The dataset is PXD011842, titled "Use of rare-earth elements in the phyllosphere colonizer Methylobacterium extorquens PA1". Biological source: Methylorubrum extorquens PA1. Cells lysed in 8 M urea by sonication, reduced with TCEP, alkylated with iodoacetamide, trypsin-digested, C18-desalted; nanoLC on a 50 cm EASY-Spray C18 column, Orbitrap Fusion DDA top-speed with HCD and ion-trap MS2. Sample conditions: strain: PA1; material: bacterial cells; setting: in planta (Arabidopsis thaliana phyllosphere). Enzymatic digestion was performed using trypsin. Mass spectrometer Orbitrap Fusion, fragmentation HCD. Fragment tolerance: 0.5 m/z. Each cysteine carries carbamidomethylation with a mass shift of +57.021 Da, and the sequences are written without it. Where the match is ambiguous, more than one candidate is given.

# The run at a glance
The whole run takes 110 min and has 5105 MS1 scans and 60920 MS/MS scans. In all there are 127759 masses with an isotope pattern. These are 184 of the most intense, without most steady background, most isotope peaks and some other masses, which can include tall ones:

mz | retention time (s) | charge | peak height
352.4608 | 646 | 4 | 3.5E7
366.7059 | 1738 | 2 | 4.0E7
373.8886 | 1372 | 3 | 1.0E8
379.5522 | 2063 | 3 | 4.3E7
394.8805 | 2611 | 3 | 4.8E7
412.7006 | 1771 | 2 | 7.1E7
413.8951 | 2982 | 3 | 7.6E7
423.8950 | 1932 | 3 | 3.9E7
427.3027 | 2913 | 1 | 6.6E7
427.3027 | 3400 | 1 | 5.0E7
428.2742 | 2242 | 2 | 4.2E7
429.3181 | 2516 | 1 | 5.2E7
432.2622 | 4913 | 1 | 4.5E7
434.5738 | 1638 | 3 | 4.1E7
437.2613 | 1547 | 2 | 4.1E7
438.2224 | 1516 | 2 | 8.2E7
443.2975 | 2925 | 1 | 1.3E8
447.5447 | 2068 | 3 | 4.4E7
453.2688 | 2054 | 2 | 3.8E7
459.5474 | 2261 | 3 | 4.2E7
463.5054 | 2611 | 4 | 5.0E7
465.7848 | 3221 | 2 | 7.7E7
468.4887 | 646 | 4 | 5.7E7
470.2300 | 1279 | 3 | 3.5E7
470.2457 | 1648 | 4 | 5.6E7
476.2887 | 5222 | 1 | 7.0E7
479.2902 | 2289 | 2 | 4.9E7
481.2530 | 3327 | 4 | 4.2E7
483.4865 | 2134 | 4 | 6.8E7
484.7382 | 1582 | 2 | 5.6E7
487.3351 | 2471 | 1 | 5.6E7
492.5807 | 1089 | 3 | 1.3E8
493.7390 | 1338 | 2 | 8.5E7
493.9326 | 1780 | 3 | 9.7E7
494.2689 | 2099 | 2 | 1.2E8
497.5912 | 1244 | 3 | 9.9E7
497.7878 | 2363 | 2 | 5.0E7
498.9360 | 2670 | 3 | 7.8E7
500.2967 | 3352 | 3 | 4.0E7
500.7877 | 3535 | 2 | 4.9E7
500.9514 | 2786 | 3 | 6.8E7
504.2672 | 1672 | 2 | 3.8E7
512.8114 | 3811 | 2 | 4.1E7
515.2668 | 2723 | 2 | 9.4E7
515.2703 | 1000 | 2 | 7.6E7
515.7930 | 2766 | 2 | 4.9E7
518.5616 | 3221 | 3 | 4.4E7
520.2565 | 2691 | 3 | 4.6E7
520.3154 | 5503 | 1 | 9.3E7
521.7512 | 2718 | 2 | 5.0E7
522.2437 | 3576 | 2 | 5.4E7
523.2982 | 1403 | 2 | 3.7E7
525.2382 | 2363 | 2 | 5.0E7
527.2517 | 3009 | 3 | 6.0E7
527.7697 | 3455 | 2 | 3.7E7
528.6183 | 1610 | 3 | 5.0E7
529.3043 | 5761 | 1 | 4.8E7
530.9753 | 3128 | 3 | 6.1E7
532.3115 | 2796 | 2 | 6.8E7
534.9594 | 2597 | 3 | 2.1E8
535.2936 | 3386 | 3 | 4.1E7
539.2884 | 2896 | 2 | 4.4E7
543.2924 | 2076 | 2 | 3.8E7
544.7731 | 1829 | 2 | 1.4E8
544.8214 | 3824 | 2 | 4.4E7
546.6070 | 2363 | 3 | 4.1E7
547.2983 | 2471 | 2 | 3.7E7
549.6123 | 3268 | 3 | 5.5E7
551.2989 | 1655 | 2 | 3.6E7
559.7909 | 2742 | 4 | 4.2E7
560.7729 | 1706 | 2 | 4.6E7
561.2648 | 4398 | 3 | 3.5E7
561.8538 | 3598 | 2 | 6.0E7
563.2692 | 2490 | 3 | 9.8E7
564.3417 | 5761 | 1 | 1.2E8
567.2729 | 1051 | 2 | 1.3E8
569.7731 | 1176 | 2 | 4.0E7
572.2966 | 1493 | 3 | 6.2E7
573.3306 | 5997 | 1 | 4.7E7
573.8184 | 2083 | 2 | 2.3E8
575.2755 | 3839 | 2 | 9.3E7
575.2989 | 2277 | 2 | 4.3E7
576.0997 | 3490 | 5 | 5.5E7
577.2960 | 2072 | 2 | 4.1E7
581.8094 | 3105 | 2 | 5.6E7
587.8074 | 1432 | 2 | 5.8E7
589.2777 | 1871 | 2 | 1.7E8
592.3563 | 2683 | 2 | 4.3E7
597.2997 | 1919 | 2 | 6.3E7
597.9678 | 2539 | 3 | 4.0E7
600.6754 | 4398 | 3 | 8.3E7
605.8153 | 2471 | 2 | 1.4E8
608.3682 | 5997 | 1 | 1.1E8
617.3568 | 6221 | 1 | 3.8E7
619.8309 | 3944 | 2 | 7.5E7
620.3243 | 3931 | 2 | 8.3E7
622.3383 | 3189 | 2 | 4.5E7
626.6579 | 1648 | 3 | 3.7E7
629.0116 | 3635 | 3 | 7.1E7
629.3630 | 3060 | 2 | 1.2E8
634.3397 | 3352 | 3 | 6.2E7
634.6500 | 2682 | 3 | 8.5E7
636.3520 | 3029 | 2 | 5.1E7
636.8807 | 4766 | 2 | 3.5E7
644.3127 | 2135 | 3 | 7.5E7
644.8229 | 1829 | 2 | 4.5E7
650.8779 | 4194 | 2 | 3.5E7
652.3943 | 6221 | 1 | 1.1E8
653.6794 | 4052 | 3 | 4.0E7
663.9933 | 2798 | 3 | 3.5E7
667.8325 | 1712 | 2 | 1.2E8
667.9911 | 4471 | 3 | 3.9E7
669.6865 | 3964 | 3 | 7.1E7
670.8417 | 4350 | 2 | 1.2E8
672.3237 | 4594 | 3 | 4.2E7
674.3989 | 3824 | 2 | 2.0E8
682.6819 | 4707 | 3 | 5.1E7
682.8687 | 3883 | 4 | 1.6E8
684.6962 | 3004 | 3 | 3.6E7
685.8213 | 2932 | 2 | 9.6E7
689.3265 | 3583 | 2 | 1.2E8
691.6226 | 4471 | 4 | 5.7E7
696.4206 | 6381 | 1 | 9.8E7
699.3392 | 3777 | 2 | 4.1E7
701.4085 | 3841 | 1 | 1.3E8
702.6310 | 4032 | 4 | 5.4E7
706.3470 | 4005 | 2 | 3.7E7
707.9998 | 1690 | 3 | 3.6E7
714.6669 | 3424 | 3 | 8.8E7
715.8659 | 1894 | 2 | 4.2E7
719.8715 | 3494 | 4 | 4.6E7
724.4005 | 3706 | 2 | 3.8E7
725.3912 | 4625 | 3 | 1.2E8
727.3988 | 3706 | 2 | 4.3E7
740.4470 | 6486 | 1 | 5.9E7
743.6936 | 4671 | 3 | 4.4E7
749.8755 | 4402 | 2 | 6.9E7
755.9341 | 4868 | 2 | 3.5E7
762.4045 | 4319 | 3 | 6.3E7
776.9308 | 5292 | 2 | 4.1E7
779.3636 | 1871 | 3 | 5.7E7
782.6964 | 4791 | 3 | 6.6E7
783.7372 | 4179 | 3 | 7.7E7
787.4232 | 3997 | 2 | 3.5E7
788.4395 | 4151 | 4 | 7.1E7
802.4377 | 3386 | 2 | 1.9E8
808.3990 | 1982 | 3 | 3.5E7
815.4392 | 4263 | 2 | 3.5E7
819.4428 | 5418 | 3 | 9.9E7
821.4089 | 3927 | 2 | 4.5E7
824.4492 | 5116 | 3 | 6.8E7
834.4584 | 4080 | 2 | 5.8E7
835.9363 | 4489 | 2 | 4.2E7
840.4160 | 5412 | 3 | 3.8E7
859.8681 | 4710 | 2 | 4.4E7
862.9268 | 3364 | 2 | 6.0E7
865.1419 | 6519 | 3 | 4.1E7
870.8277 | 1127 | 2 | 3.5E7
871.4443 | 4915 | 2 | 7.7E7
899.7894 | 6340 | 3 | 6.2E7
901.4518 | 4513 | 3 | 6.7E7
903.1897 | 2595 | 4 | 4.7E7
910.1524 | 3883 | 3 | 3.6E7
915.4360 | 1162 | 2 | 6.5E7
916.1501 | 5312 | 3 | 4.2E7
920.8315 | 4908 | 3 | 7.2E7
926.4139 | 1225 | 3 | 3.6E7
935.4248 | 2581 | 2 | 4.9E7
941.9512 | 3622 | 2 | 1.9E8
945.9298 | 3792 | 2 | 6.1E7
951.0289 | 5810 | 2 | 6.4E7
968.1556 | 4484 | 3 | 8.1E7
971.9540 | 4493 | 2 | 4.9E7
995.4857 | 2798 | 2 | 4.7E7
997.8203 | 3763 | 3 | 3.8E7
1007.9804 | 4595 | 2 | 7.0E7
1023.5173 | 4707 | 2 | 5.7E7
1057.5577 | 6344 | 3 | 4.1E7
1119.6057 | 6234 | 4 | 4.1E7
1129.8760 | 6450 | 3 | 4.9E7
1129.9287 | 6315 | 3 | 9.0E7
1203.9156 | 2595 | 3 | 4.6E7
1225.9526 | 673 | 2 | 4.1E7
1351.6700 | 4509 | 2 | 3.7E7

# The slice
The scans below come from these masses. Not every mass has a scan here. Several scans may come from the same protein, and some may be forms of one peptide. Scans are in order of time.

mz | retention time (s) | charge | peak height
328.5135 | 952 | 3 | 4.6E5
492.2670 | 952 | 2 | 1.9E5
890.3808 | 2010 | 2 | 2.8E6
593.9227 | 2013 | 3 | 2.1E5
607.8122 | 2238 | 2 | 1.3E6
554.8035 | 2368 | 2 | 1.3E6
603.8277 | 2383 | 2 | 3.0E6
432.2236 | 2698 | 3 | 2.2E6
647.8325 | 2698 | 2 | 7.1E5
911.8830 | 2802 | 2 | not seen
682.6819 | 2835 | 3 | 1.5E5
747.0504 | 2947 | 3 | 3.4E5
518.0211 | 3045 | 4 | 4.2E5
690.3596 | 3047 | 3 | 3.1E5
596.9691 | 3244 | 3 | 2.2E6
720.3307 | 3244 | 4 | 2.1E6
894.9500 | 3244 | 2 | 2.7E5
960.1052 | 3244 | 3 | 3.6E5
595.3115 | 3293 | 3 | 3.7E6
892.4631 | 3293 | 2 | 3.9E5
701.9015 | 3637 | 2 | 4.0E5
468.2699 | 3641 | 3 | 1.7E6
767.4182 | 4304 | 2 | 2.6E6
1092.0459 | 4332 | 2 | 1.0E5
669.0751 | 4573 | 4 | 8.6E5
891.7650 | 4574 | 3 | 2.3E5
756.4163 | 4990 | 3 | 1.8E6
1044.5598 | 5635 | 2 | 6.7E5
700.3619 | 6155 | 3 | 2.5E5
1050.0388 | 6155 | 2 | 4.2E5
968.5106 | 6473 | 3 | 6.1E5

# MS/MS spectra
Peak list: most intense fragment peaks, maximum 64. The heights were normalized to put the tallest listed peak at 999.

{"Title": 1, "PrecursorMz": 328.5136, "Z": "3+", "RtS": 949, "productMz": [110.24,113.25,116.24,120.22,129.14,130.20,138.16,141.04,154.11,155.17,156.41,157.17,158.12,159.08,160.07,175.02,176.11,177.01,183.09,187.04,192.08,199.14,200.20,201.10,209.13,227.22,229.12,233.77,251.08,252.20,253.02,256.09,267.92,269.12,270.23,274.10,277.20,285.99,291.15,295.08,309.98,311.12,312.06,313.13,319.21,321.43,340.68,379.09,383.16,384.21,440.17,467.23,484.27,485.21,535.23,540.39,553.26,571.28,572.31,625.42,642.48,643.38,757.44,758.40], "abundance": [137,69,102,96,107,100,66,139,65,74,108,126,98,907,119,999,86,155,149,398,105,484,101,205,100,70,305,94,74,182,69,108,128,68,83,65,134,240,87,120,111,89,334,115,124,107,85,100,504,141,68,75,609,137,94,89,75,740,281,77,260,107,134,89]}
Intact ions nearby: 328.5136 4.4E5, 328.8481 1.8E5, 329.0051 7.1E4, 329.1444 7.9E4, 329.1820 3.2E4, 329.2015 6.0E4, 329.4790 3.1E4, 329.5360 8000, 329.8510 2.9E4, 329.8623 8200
Identified fragments: y1 at 175.02, y2 at 312.06, y3 at 383.16, y4 at 484.27, y5 at 571.28, y6 at 642.48, y7 at 757.44, y7(2+) at 379.09, b2 at 227.22, y4-17 at 467.23, y5-18 at 553.26, a2 at 199.14, Imm-H at 110.24, y3 isotope at 384.21, y4 isotope at 485.21, y5 isotope at 572.31, y6 isotope at 643.38
Peptide candidates:
1. LLDASTAHR | 99%

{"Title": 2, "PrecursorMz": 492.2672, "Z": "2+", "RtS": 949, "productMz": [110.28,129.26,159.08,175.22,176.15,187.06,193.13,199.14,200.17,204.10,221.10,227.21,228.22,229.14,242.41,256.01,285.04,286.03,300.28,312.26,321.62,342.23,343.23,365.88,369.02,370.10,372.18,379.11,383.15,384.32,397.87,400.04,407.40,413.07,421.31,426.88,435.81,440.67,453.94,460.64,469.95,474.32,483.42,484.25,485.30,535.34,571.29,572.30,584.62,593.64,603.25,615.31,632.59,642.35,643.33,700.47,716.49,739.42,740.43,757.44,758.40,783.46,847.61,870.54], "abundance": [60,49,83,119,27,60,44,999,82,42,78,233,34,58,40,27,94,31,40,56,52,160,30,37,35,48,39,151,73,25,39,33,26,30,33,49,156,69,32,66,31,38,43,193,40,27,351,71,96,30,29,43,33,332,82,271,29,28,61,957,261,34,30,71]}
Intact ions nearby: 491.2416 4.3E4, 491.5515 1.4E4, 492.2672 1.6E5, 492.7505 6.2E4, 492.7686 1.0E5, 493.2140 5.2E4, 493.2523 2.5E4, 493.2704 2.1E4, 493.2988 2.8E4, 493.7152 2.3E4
The same neutral mass as scan 1, at another charge and at about the same time. Shared peaks include that scan's y1, y2, y3, y4, y5, y6, y7 and y7(2+).
Identified fragments: y1 at 175.22, y2 at 312.26, y3 at 383.15, y4 at 484.25, y5 at 571.29, y6 at 642.35, y7 at 757.44, y7(2+) at 379.11, y8 at 870.54, y8(2+) at 435.81, b2 at 227.21, b3 at 342.23, y7-18 at 739.42, y7-17 at 740.43, a2 at 199.14, y3 isotope at 384.32, y4 isotope at 485.30, y5 isotope at 572.30, y6 isotope at 643.33, y7 isotope at 758.40
Peptide candidates:
1. LLDASTAHR | 99%

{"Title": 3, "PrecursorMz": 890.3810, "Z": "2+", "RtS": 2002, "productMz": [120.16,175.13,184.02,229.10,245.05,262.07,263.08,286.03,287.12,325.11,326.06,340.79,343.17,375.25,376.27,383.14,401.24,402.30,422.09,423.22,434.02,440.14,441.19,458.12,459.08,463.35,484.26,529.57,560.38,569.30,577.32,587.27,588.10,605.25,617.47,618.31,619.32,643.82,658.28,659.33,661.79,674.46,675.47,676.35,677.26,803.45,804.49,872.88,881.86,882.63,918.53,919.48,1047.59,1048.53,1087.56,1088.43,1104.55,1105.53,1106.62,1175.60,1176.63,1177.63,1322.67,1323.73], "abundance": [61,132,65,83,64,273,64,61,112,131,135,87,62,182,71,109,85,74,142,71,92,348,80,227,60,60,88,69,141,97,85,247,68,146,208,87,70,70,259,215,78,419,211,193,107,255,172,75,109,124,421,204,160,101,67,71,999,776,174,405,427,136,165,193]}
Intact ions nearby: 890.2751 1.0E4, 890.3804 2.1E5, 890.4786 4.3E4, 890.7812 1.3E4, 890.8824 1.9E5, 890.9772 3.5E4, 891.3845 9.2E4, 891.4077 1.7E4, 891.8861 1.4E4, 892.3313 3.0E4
Identified fragments: y1 at 175.13, y3 at 375.25, y5 at 560.38, y6 at 617.47, y7 at 674.46, y8 at 803.45, y9 at 918.53, y10 at 1047.59, y11 at 1104.55, y12 at 1175.60, y13 at 1322.67, y13(2+) at 661.79, b4 at 229.10, b6 at 343.17, b7 at 458.12, b8 at 605.25, b9 at 676.35, y2-17 at 245.05, y11-17 at 1087.56, b6-18 at 325.11, b7-18 at 440.14, b8-18 at 587.27, b9-18 at 658.28, b13-18 at 1088.43, a8 at 577.32, Imm-F at 120.16, b7-18 isotope at 441.19, b7 isotope at 459.08, b8-18 isotope at 588.10, y6 isotope at 618.31, y7 isotope at 675.47, b9 isotope at 677.26, y9 isotope at 919.48, y10 isotope at 1048.53, y11 isotope at 1105.53
Peptide candidates:
1. GGGGGGDFAGEDEGGGQISR | 99%

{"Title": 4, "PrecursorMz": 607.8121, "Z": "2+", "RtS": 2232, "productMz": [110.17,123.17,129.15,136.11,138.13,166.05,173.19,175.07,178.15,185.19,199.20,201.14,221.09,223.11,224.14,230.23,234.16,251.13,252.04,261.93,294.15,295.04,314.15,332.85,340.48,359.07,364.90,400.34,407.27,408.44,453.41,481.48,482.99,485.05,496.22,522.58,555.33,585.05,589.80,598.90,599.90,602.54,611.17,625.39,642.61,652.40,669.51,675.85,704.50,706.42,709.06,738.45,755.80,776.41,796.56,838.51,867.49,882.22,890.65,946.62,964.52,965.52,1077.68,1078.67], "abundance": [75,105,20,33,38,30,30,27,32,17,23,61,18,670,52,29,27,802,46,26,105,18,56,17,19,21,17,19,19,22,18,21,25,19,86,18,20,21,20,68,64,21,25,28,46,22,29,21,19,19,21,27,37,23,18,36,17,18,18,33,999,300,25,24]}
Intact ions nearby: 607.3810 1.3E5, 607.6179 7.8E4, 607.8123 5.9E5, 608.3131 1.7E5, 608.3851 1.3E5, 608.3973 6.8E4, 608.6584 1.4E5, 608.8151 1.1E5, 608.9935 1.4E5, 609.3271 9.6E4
Identified fragments: y1 at 175.07, y4 at 496.22, y5 at 625.39, y6 at 738.45, y8 at 964.52, y9 at 1077.68, b2 at 251.13, a2 at 223.11, p-18(2+) at 598.90, Imm-Y at 136.11, y8 isotope at 965.52
Peptide candidates:
1. HLPEIEAYSR | 99%

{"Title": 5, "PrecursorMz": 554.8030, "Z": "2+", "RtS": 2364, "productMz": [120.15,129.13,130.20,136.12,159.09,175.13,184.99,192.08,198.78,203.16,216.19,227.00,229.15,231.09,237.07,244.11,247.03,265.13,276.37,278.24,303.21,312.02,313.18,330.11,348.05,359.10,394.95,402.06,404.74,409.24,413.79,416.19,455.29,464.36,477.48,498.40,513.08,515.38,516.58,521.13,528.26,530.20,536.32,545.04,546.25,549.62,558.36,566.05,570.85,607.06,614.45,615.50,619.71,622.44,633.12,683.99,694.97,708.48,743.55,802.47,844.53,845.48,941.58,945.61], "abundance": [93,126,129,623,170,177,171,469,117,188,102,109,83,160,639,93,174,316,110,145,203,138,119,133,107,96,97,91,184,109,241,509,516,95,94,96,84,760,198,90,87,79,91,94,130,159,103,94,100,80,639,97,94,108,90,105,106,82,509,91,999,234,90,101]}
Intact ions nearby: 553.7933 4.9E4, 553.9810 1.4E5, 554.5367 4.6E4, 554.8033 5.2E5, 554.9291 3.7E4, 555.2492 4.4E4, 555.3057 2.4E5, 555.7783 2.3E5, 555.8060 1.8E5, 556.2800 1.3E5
Identified fragments: y1 at 175.13, y2 at 303.21, y3 at 416.19, y4 at 515.38, y5 at 614.45, y6 at 743.55, y7 at 844.53, y8 at 945.61, b2 at 265.13, a2 at 237.07, y5 isotope at 615.50, y7 isotope at 845.48
Peptide candidates:
1. YTTEVVLQR | 99%

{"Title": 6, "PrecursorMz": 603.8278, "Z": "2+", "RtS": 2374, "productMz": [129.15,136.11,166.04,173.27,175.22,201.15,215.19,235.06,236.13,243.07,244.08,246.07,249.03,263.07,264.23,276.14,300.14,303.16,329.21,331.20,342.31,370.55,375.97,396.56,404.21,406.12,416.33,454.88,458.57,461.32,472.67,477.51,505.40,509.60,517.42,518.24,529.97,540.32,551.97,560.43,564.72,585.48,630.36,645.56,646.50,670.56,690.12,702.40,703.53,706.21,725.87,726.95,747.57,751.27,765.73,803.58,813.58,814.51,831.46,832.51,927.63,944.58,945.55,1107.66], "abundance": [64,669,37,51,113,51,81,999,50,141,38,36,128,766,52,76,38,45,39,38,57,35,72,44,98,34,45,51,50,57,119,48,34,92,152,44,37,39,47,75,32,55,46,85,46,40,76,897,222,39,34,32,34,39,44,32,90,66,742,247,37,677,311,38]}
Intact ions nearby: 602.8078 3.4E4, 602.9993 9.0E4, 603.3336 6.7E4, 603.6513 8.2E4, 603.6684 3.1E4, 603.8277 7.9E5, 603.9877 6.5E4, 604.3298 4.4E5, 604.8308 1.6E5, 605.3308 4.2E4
Identified fragments: y1 at 175.22, y2 at 276.14, y3 at 404.21, y4 at 517.42, y5 at 645.56, y6 at 702.40, y7 at 831.46, y7(2+) at 416.33, y8 at 944.58, y8(2+) at 472.67, y9 at 1107.66, b2 at 263.07, b4 at 505.40, b7 at 803.58, y7-18 at 813.58, a2 at 235.06, Imm-Y at 136.11, y4 isotope at 518.24, y5 isotope at 646.50, y6 isotope at 703.53, y7 isotope at 832.51, y8 isotope at 945.55
Peptide candidates:
1. VYIEGQLQTR | 99%

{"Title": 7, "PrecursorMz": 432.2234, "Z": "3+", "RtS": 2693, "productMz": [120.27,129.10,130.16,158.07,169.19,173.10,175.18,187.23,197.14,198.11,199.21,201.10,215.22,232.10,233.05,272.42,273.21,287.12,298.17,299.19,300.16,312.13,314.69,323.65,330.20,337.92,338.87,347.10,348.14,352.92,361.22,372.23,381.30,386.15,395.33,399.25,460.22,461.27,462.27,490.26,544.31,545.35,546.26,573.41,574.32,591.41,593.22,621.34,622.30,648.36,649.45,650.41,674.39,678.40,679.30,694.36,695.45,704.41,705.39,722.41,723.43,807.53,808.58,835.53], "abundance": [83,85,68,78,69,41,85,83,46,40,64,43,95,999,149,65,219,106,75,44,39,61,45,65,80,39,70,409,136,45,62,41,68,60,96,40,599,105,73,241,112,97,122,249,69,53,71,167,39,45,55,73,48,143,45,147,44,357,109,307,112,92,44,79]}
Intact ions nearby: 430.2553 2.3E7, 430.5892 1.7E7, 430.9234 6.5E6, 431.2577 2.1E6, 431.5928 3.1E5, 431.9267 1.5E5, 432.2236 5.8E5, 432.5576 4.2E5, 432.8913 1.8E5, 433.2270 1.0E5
Identified fragments: y1 at 175.18, y2 at 232.10, y3 at 347.10, y4 at 460.22, y5 at 573.41, y6 at 674.39, y6(2+) at 337.92, b3 at 361.22, b4 at 490.26, b5 at 621.34, b6 at 722.41, b7 at 835.53, y2-17 at 215.22, y3-17 at 330.20, y5(2+) or b2-17 at 287.12, y4 isotope at 461.27, b5 isotope at 622.30, b6 isotope at 723.43
Peptide candidates:
1. FRGEMTILDGR | 99%

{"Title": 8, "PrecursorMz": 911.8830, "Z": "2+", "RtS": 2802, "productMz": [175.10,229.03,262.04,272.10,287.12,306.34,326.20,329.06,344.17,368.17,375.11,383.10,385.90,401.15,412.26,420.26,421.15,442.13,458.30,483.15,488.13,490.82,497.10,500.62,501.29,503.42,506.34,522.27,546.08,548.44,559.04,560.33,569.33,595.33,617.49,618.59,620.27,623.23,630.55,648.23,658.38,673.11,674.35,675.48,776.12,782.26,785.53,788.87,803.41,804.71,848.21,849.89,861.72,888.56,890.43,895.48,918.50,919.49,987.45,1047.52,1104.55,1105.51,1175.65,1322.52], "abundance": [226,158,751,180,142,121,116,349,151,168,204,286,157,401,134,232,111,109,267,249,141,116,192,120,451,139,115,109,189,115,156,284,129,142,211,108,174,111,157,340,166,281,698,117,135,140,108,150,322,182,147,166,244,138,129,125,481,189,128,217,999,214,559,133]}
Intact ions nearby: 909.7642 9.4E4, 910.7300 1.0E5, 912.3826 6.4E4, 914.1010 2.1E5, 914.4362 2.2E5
Relative to scan 3, the neutral mass is about 43.00 Da heavier. Recurring here: that scan's y6, y7, y8, y9, y10, y11, y12 and y13. Moved by the same mass: scan 3's b4 to 272.10, b7 to 501.29, b8 to 648.23.
Identified fragments: y1 at 175.10, y2 at 262.04, y3 at 375.11, y4 at 503.42, y5 at 560.33, y6 at 617.49, y7 at 674.35, y8 at 803.41, y9 at 918.50, y10 at 1047.52, y11 at 1104.55, y12 at 1175.65, y13 at 1322.52, b4 at 272.10, b5 at 329.06, b7 at 501.29, b8 at 648.23, b6-18 at 368.17, b7-18 at 483.15, a8 at 620.27, y6 isotope at 618.59, y7 isotope at 675.48, y9 isotope at 919.49, y11 isotope at 1105.51
Peptide candidates:
1. (+43.01)-GGGGGGDFAGEDEGGGQISR | 85%

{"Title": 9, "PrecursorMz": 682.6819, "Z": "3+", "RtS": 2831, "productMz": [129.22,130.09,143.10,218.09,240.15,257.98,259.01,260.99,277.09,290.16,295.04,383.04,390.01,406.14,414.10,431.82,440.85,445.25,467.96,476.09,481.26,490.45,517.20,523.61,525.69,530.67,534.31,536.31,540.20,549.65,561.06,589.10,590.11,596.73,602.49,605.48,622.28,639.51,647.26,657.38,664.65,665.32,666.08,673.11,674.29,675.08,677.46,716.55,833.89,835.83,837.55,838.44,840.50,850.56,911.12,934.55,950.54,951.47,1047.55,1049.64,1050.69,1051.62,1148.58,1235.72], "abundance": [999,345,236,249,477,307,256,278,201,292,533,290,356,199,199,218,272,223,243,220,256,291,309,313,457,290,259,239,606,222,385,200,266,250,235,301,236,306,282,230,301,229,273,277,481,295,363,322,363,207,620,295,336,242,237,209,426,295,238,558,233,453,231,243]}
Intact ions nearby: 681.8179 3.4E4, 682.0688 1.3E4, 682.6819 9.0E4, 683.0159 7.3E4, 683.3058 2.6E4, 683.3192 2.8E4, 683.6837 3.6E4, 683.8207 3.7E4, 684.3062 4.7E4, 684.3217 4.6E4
Identified fragments: y2 at 218.09, y4 at 445.25, y7 at 837.55, y8(2+) at 476.09, y9 at 1049.64, y9(2+) at 525.69, y10 at 1148.58, y11 at 1235.72, b2 at 257.98, b6(2+) at 406.14, b10(2+) at 605.48, b2-18 at 240.15, b8-18(2+) or b12-18(3+) at 490.45, b5-17 or y6-17 at 657.38, y6 or b5 at 674.29, y8 or b16(2+) at 950.54, y7 isotope at 838.44, y9 isotope at 1050.69
Peptide candidates:
1. EKTEWHSVVIYNDNLAK | 98%

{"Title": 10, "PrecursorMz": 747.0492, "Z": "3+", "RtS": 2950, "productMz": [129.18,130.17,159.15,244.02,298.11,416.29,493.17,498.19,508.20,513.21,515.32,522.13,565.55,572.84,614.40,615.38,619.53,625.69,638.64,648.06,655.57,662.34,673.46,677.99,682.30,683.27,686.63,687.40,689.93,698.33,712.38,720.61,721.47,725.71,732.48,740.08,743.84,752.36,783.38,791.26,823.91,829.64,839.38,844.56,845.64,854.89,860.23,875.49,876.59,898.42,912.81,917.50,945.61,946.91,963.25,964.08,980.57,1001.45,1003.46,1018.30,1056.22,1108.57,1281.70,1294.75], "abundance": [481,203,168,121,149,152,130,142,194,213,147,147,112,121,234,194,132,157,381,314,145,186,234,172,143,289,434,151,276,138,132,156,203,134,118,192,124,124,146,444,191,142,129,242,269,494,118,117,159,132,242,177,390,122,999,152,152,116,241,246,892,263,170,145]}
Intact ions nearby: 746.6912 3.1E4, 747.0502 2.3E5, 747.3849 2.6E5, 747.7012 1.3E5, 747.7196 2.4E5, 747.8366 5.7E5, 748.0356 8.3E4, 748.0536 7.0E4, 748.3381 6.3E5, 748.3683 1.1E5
Relative to scan 5, this peptide measures about 1130.53 Da heavier. The peaks in common include that scan's y3, y4, y5, y7 and y8.
Identified fragments: y3 at 416.29, y4 at 515.32, y5 at 614.40, y7 at 844.56, y8 at 945.61, y9 at 1108.57, y14(2+) at 791.26, y15(2+) at 854.89, y17(2+) at 963.25, y18(2+) at 1056.22, b9 at 1003.46, b11 at 1294.75, b11(2+) at 648.06, b12(2+) at 698.33, b4-18 at 513.21, b13-18(2+) at 740.08, y16(2+) or b16(2+) at 912.81, Imm-W at 159.15
Peptide candidates:
1. KWTDQSGAEKYTTEVVLQR | 99%

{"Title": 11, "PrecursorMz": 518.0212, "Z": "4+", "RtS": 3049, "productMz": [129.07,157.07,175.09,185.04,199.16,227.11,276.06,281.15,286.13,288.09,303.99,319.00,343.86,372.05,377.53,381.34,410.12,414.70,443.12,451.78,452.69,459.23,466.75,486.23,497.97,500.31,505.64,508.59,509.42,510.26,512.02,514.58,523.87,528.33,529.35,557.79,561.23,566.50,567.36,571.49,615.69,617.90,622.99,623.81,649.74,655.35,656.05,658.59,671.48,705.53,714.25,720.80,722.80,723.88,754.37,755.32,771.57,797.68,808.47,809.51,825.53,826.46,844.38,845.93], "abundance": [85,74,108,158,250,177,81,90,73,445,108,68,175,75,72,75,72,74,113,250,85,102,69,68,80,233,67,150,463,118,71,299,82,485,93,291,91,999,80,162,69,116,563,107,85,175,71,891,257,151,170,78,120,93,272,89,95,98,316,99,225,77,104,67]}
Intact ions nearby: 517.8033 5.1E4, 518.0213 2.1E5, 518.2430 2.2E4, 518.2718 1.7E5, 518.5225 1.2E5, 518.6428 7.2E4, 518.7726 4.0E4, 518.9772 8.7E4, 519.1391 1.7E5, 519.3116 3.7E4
Identified fragments: y1 at 175.09, y2 at 288.09, y5(2+) at 343.86, y7(2+) at 451.78, y8(2+) at 509.42, y9(2+) at 566.50, y10(2+) at 622.99, y11(2+) at 658.59, y12(2+) at 722.80, y13(2+) at 771.57, b2 at 286.13, b4 at 528.33, b6 at 754.37, b7 at 825.53, y1-18 at 157.07, b3-18 at 381.34, b7-17 at 808.47, a4 or y8-18(2+) at 500.31, b4 isotope at 529.35, b6 isotope at 755.32, b7-17 isotope at 809.51, b7 isotope at 826.46
Peptide candidates:
1. ERLEPEALNDTDRLELR | 99%

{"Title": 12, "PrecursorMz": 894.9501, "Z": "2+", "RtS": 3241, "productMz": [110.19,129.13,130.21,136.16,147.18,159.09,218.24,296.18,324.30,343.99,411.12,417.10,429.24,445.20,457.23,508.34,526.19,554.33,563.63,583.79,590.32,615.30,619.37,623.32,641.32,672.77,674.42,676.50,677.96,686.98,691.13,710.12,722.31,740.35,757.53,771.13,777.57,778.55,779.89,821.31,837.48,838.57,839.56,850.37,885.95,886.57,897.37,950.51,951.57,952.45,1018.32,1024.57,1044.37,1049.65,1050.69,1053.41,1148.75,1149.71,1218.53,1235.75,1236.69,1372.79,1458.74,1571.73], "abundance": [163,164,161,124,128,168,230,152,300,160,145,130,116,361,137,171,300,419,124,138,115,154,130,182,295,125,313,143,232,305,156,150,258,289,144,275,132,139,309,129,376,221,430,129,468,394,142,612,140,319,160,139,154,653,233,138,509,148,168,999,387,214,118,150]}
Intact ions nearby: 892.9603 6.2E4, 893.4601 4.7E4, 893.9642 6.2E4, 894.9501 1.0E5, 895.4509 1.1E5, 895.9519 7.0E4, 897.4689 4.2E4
Compared with scan 9, this peptide measures about 257.14 Da lighter. The peaks in common include that scan's y2, y4, y7, y9, y10 and y11.
Identified fragments: y1 at 147.18, y2 at 218.24, y4 at 445.20, y6 at 674.42, y7 at 837.48, y8 at 950.51, y9 at 1049.65, y10 at 1148.75, y11 at 1235.75, y12 at 1372.79, y12(2+) at 686.98, y13(2+) at 779.89, b3 at 417.10, b4 at 554.33, b5 at 641.32, b6 at 740.35, b7 at 839.56, b8 at 952.45, b12 at 1458.74, b13 at 1571.73, y1-18 at 129.13, y12-18(2+) at 677.96, y13-18(2+) at 771.13, b5-18 at 623.32, b6-18 at 722.31, p-18(2+) at 885.95, Imm-H at 110.19, Imm-Y at 136.16, Imm-W at 159.09, y7 isotope at 838.57, y8 isotope at 951.57, y9 isotope at 1050.69, y10 isotope at 1149.71, y11 isotope at 1236.69
Peptide candidates:
1. TEWHSVVIYNDNLAK | 99%

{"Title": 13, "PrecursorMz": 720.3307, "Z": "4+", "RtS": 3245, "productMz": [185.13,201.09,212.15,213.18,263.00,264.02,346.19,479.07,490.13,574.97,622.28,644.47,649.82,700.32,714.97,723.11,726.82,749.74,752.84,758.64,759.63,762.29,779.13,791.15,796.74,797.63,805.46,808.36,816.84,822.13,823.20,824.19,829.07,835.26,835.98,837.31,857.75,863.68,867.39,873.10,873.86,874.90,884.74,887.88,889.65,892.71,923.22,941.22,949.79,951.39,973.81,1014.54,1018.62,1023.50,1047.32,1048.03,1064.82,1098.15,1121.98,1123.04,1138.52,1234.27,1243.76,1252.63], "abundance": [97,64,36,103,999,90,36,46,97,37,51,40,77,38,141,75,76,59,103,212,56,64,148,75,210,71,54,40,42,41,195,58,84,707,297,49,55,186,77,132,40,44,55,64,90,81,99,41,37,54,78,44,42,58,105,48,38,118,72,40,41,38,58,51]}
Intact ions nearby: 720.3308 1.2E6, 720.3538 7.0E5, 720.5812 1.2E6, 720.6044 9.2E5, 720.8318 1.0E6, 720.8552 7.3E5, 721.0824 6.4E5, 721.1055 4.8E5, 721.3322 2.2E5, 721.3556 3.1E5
Identified fragments: y2 at 263.00, y24(3+) at 835.98, b13 at 1098.15, b25(3+) at 758.64, b26(3+) at 796.74, b27(3+) at 835.26
Peptide candidates:
1. SGGGGGGGDRRPSSGGGAKPNYDLDDDIPF | 99%

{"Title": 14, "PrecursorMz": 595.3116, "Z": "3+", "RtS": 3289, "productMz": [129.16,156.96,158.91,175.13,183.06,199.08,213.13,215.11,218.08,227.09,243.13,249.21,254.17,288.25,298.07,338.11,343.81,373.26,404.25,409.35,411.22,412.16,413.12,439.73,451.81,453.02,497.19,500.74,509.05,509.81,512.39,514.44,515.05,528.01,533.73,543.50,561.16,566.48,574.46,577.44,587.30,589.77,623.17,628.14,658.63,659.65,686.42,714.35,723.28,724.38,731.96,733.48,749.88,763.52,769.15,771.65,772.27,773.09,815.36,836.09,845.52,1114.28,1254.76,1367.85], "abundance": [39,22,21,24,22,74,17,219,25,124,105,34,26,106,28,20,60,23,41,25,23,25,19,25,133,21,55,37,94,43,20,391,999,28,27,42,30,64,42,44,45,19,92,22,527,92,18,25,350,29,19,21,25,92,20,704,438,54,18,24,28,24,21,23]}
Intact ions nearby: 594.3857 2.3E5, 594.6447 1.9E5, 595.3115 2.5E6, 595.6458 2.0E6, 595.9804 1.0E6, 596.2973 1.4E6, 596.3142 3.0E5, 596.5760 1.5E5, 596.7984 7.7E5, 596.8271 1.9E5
Compared with scan 11, the neutral mass is about 285.14 Da lighter. Recurring here: scan 11's y2, y5(2+), y7(2+), y9(2+), y10(2+), y11(2+), y12(2+) and y13(2+). Moved by the same mass: scan 11's b4 to 243.13 (b2 here).
Identified fragments: y1 at 175.13, y2 at 288.25, y5 at 686.42, y5(2+) at 343.81, y7(2+) at 451.81, y9(2+) at 566.48, y10(2+) at 623.17, y11(2+) at 658.63, y12(2+) at 723.28, y13(2+) at 771.65, y13(3+) at 515.05, y14(2+) at 836.09, b2 at 243.13, b11 at 1254.76, b12 at 1367.85, a2 at 215.11
Peptide candidates:
1. LEPEALNDTDRLELR | 99%

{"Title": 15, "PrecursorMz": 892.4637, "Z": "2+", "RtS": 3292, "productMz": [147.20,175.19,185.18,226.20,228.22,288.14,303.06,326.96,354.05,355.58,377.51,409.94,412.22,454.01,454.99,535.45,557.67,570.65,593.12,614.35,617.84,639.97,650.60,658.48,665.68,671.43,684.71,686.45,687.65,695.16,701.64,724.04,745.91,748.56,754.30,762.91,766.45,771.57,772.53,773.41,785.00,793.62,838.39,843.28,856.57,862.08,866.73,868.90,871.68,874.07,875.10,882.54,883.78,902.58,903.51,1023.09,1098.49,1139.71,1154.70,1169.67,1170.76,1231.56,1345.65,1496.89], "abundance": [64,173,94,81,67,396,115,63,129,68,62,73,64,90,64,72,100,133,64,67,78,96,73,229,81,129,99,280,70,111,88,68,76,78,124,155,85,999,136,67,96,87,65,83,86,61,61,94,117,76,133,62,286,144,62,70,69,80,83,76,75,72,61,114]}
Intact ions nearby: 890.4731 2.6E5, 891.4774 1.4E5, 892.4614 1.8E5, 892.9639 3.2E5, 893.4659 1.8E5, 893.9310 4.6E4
Same neutral mass as scan 14, at another charge and at about the same time. Recurring here: scan 14's y1, y2, y5, y11(2+) and y13(2+).
Identified fragments: y1 at 175.19, y2 at 288.14, y5 at 686.45, y7 at 902.58, y11(2+) at 658.48, y13(2+) at 771.57, b8 at 882.54, b10 at 1098.49, b13 at 1496.89, b2-17 at 226.20, p-18(2+) at 883.78, y5 isotope at 687.65, y7 isotope at 903.51
Peptide candidates:
1. LEPEALNDTDRLELR | 98%

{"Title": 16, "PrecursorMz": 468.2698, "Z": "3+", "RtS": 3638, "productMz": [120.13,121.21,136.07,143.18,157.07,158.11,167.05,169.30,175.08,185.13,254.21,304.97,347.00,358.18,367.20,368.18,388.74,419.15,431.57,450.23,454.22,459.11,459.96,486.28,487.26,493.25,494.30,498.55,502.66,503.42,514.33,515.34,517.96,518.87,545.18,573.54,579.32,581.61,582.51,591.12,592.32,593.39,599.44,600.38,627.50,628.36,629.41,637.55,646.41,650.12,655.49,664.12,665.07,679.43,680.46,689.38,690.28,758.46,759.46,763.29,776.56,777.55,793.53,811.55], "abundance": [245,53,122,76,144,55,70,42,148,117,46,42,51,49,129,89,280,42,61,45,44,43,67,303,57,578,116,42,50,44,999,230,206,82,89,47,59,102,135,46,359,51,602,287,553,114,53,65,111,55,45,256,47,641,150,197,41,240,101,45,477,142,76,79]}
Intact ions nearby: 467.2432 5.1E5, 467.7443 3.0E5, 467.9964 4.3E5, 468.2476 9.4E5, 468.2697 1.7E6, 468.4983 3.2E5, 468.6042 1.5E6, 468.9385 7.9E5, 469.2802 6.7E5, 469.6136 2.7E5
Identified fragments: y1 at 175.08, y4 at 493.25, y5 at 592.32, y6 at 679.43, y7 at 776.56, y7(2+) at 388.74, b2 at 254.21, b3 at 367.20, b4 at 514.33, b5 at 627.50, b7 at 811.55, y1-18 at 157.07, b7-18 at 793.53, Imm-F at 120.13, y4 isotope at 494.30, b4 isotope at 515.34, y5 isotope at 593.39, b5 isotope at 628.36, y6 isotope at 680.46, y7 isotope at 777.55
Peptide candidates:
1. RPIFIPSVGNFR | 99%

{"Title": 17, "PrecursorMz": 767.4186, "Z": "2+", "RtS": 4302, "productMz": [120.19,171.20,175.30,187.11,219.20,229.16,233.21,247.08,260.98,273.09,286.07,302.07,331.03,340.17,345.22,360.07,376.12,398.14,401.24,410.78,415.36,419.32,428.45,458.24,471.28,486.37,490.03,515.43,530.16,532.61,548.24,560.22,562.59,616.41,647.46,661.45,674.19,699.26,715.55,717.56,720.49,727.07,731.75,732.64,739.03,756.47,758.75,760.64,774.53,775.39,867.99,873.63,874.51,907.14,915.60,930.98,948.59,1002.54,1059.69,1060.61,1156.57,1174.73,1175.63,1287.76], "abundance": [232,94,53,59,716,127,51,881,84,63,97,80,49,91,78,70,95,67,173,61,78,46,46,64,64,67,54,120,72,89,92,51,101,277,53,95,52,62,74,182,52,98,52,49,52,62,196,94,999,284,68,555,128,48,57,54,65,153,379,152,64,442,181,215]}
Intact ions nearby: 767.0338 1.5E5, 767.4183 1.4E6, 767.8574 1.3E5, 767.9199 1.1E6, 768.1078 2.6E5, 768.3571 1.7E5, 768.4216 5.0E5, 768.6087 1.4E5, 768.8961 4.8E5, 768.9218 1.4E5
Identified fragments: y1 at 175.30, y3 at 345.22, y5 at 515.43, y6 at 616.41, y7 at 717.56, y8 at 774.53, y9 at 873.63, y11 at 1059.69, y12 at 1174.73, y13 at 1287.76, b2 at 247.08, b6 at 661.45, y8-18 at 756.47, b2-18 at 229.16, a2 at 219.20, y10 or b10-17 at 1002.54, p-18(2+) at 758.75, Imm-F at 120.19, y8 isotope at 775.39, y9 isotope at 874.51, y11 isotope at 1060.61, y12 isotope at 1175.63
Peptide candidates:
1. VFIDGEVGTTGLGIR | 99%

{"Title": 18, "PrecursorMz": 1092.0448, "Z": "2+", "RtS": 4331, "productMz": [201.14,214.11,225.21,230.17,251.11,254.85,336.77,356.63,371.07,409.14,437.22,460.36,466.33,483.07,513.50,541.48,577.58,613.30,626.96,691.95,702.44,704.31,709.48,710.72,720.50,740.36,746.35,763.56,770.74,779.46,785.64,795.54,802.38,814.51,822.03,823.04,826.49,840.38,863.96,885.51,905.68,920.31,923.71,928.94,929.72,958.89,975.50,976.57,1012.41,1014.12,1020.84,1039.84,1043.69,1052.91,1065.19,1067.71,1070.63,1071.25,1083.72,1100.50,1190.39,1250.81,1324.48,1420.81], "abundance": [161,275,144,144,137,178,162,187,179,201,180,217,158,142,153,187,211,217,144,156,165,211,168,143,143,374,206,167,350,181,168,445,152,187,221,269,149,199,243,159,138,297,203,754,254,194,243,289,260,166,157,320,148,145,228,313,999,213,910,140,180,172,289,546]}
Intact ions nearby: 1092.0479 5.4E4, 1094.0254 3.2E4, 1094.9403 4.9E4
Identified fragments: none made
Peptide candidates: no confident match

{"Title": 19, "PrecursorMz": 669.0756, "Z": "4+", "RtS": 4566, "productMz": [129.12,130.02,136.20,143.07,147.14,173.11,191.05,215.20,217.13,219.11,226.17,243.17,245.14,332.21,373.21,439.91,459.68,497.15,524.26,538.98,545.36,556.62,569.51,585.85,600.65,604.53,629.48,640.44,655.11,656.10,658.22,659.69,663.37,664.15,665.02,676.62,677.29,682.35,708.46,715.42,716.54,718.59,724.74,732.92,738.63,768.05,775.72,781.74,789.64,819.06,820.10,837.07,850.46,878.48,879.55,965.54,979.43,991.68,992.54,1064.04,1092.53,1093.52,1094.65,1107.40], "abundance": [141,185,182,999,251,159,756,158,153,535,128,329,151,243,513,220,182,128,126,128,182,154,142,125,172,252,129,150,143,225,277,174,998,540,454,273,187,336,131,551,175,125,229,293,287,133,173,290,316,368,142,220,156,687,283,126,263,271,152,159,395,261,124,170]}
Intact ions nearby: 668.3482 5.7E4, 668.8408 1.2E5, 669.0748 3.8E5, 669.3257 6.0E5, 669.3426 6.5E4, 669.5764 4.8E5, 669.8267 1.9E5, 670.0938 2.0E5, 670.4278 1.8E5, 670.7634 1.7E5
Identified fragments: y1 at 147.14, y2(2+) at 143.07, y5 at 545.36, y7 at 715.42, y8 at 878.48, y8(2+) at 439.91, y9 at 991.68, y12(2+) at 682.35, y20(2+) at 1107.40, y21(3+) at 781.74, y22(3+) at 819.06, b2 at 219.11, b3 at 332.21, b12(2+) at 656.10, y1-18 at 129.12, b8-17 at 979.43, a2 at 191.05, Imm-Y at 136.20, y7 isotope at 716.54, y8 isotope at 879.55, y9 isotope at 992.54
Peptide candidates:
1. SMIESYERGEGAPFQLYGLGFGHK | 99%

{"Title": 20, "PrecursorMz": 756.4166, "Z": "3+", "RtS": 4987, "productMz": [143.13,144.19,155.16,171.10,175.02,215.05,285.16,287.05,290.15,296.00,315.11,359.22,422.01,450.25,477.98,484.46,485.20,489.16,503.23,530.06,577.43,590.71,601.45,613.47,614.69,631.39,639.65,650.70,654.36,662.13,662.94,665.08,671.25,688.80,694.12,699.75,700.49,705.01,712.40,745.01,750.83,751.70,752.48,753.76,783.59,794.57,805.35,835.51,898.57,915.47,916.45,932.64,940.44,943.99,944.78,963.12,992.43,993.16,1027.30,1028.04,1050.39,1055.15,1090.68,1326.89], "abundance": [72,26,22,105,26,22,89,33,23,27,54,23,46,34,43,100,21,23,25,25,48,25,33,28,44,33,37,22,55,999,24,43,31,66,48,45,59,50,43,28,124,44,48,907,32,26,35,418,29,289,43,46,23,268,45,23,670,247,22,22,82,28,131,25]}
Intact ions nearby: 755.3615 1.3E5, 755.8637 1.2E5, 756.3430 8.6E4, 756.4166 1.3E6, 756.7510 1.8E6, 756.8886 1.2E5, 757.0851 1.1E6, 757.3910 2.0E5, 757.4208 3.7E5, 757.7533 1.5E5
Identified fragments: y1 at 175.02, y5 at 613.47, y12(2+) at 654.36, y13(2+) at 705.01, y14(2+) at 753.76, y16(2+) at 915.47, y17(2+) at 943.99, y18(2+) at 992.43, y18(3+) at 662.13, b2 at 171.10, b3 at 285.16, b12(2+) at 601.45, y6-17 at 752.48, p-18(3+) at 750.83
Peptide candidates:
1. VANPGCYPTGAIALLRPLVER | 99%

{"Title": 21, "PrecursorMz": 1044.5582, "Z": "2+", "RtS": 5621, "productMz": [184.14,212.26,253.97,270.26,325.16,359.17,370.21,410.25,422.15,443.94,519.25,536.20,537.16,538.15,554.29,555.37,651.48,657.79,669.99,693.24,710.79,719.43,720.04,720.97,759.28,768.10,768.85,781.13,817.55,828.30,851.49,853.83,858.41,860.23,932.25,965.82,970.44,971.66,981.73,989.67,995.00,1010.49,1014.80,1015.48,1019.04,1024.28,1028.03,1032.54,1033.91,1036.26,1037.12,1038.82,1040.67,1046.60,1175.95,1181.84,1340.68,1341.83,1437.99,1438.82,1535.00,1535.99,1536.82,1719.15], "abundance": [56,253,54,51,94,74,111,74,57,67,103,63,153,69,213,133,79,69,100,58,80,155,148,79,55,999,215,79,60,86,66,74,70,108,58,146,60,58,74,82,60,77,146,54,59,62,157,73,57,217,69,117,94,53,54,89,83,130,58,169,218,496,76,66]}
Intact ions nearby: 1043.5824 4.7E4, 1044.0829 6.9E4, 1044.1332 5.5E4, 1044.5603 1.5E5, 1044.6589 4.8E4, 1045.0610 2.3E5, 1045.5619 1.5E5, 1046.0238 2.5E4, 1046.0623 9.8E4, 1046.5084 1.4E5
Identified fragments: y3 at 359.17, y13 at 1340.68, y14 at 1437.99, y14(2+) at 719.43, y15 at 1535.00, y15(2+) at 768.10, y17 at 1719.15, y17(2+) at 860.23, y19(2+) at 965.82, b4 at 370.21, b6 at 554.29, b7 at 651.48, y2-18 at 270.26, b6-18 at 536.20, b6-17 at 537.16, a9 at 817.55, b9-17 or y8 at 828.30, b6-17 isotope at 538.15
Peptide candidates:
1. TGPNPSPPPSSIQALVADALR | 90%

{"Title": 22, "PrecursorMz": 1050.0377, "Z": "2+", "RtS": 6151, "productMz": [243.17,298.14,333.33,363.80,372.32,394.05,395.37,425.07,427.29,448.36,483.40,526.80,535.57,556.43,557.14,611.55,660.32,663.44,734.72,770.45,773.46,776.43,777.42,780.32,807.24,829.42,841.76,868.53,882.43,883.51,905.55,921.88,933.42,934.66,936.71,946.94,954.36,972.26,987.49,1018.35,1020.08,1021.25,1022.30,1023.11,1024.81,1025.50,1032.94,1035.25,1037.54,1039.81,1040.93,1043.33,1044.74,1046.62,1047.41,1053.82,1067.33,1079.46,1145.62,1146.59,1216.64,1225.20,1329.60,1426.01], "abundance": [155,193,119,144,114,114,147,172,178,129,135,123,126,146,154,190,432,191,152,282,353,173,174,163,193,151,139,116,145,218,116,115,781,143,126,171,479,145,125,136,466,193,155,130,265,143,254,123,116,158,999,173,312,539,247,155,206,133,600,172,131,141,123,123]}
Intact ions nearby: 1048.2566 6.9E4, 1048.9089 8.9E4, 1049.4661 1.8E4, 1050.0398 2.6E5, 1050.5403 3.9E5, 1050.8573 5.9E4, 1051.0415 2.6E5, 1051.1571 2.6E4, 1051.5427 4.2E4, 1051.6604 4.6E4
Identified fragments: y3 at 333.33, y4 at 448.36, y6 at 660.32, y7 at 773.46, y8 at 933.42, y9 at 1046.62, y10 at 1145.62, y11 at 1216.64, y12 at 1329.60, b3 at 298.14, b4 at 427.29, b5 at 556.43, b7 at 770.45, b8 at 883.51, b9 at 954.36, p-18(2+) at 1040.93, y10 isotope at 1146.59
Peptide candidates:
1. AILEEVDLAVLCLPDDASR | 99%

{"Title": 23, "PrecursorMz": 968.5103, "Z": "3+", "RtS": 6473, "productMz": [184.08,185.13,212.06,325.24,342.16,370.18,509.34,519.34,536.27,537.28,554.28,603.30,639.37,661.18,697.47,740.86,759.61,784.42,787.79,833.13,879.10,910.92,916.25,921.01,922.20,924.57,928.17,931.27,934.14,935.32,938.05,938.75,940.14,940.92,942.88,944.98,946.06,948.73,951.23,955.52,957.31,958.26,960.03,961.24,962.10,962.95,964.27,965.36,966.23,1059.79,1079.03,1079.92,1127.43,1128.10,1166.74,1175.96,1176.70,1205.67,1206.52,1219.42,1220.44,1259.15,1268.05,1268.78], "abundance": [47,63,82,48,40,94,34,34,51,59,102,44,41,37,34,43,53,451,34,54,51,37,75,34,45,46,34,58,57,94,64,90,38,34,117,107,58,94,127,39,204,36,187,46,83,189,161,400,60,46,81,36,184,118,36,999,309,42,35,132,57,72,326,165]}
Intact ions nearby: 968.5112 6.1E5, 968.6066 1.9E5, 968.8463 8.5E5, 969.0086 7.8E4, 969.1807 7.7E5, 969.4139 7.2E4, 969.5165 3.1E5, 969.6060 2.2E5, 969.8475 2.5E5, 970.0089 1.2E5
Compared with scan 21, the neutral mass is about 815.41 Da heavier. Shared peaks include scan 21's b4 and b6. Moved by the same mass, divided by the ion's charge: scan 21's y14(2+) to 1127.43 (y22(2+) here), y15(2+) to 1175.96 (y23(2+) here), y17(2+) to 1268.05 (y25(2+) here).
Identified fragments: y18(2+) at 942.88, y21(2+) at 1079.03, y22(2+) at 1127.43, y23(2+) at 1175.96, y23(3+) at 784.42, y24(2+) at 1219.42, y25(2+) at 1268.05, b4 at 370.18, b6 at 554.28, b20(2+) at 957.31, b6-18 at 536.27, b6-17 at 537.28, b20-18(2+) at 948.73, p-18(3+) at 962.95
Peptide candidates:
1. TGPNPSPPPSSIQALVADALREASELASK | 60%

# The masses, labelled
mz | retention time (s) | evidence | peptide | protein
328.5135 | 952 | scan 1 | LLDASTAHR | argC
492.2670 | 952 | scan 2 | LLDASTAHR | argC
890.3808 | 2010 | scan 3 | GGGGGGDFAGEDEGGGQISR | Single-stranded DNA-binding protein (B7L0Y9)
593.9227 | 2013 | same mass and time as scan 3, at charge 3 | GGGGGGDFAGEDEGGGQISR | Single-stranded DNA-binding protein (B7L0Y9)
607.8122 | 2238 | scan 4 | HLPEIEAYSR | argC
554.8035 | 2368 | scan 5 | YTTEVVLQR | Single-stranded DNA-binding protein (B7L0Y9)
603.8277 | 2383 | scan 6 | VYIEGQLQTR | Single-stranded DNA-binding protein (B7L0Y9)
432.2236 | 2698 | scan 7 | FRGEMTILDGR | Single-stranded DNA-binding protein (B7L0Y9)
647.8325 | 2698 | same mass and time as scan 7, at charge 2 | FRGEMTILDGR | Single-stranded DNA-binding protein (B7L0Y9)
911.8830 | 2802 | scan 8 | (+43.01)-GGGGGGDFAGEDEGGGQISR | Single-stranded DNA-binding protein (B7L0Y9)
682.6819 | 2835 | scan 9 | EKTEWHSVVIYNDNLAK | Single-stranded DNA-binding protein (B7L0Y9)
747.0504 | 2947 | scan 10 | KWTDQSGAEKYTTEVVLQR | Single-stranded DNA-binding protein (B7L0Y9)
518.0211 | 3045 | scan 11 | ERLEPEALNDTDRLELR | argC
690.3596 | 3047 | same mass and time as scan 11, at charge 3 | ERLEPEALNDTDRLELR | argC
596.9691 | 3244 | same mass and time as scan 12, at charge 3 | TEWHSVVIYNDNLAK | Single-stranded DNA-binding protein (B7L0Y9)
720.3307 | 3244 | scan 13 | SGGGGGGGDRRPSSGGGAKPNYDLDDDIPF | Single-stranded DNA-binding protein (B7L0Y9)
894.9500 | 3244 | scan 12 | TEWHSVVIYNDNLAK | Single-stranded DNA-binding protein (B7L0Y9)
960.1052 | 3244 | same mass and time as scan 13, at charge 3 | SGGGGGGGDRRPSSGGGAKPNYDLDDDIPF | Single-stranded DNA-binding protein (B7L0Y9)
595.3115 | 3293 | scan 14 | LEPEALNDTDRLELR | argC
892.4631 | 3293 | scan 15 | LEPEALNDTDRLELR | argC
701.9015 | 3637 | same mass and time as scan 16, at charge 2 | RPIFIPSVGNFR | argC
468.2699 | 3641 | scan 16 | RPIFIPSVGNFR | argC
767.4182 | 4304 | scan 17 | VFIDGEVGTTGLGIR | argC
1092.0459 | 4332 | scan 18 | unassigned | -
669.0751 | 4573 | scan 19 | SMIESYERGEGAPFQLYGLGFGHK | argC
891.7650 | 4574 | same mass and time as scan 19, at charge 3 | SMIESYERGEGAPFQLYGLGFGHK | argC
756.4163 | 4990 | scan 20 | VANPGCYPTGAIALLRPLVER | argC
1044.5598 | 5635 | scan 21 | TGPNPSPPPSSIQALVADALR | Phage holin family protein (A0A1S1P319)
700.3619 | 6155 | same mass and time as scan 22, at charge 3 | AILEEVDLAVLCLPDDASR | argC
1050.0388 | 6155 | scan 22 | AILEEVDLAVLCLPDDASR | argC
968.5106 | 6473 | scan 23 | TGPNPSPPPSSIQALVADALREASELASK (uncertain) | Phage holin family protein (A0A1S1P319), if the peptide is right

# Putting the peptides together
- Scans 1, 2, 4, 11, 14, 15, 16, 17, 19, 20 and 22: 9 peptides of N-acetyl-gamma-glutamyl-phosphate reductase (argC, A0A1S1P5A1, Methylorubrum extorquens). These scans cover residues 10-24, 51-69, 85-93, 119-139, 162-195, 199-210 and 260-276 of its 314 residues.
- Scans 3, 5, 6, 7, 8, 9, 10, 12 and 13: 8 peptides of Single-stranded DNA-binding protein (Mchl_2518, B7L0Y9, Methylorubrum extorquens). These scans cover residues 50-66, 78-137 and 160-189 of its 189 residues.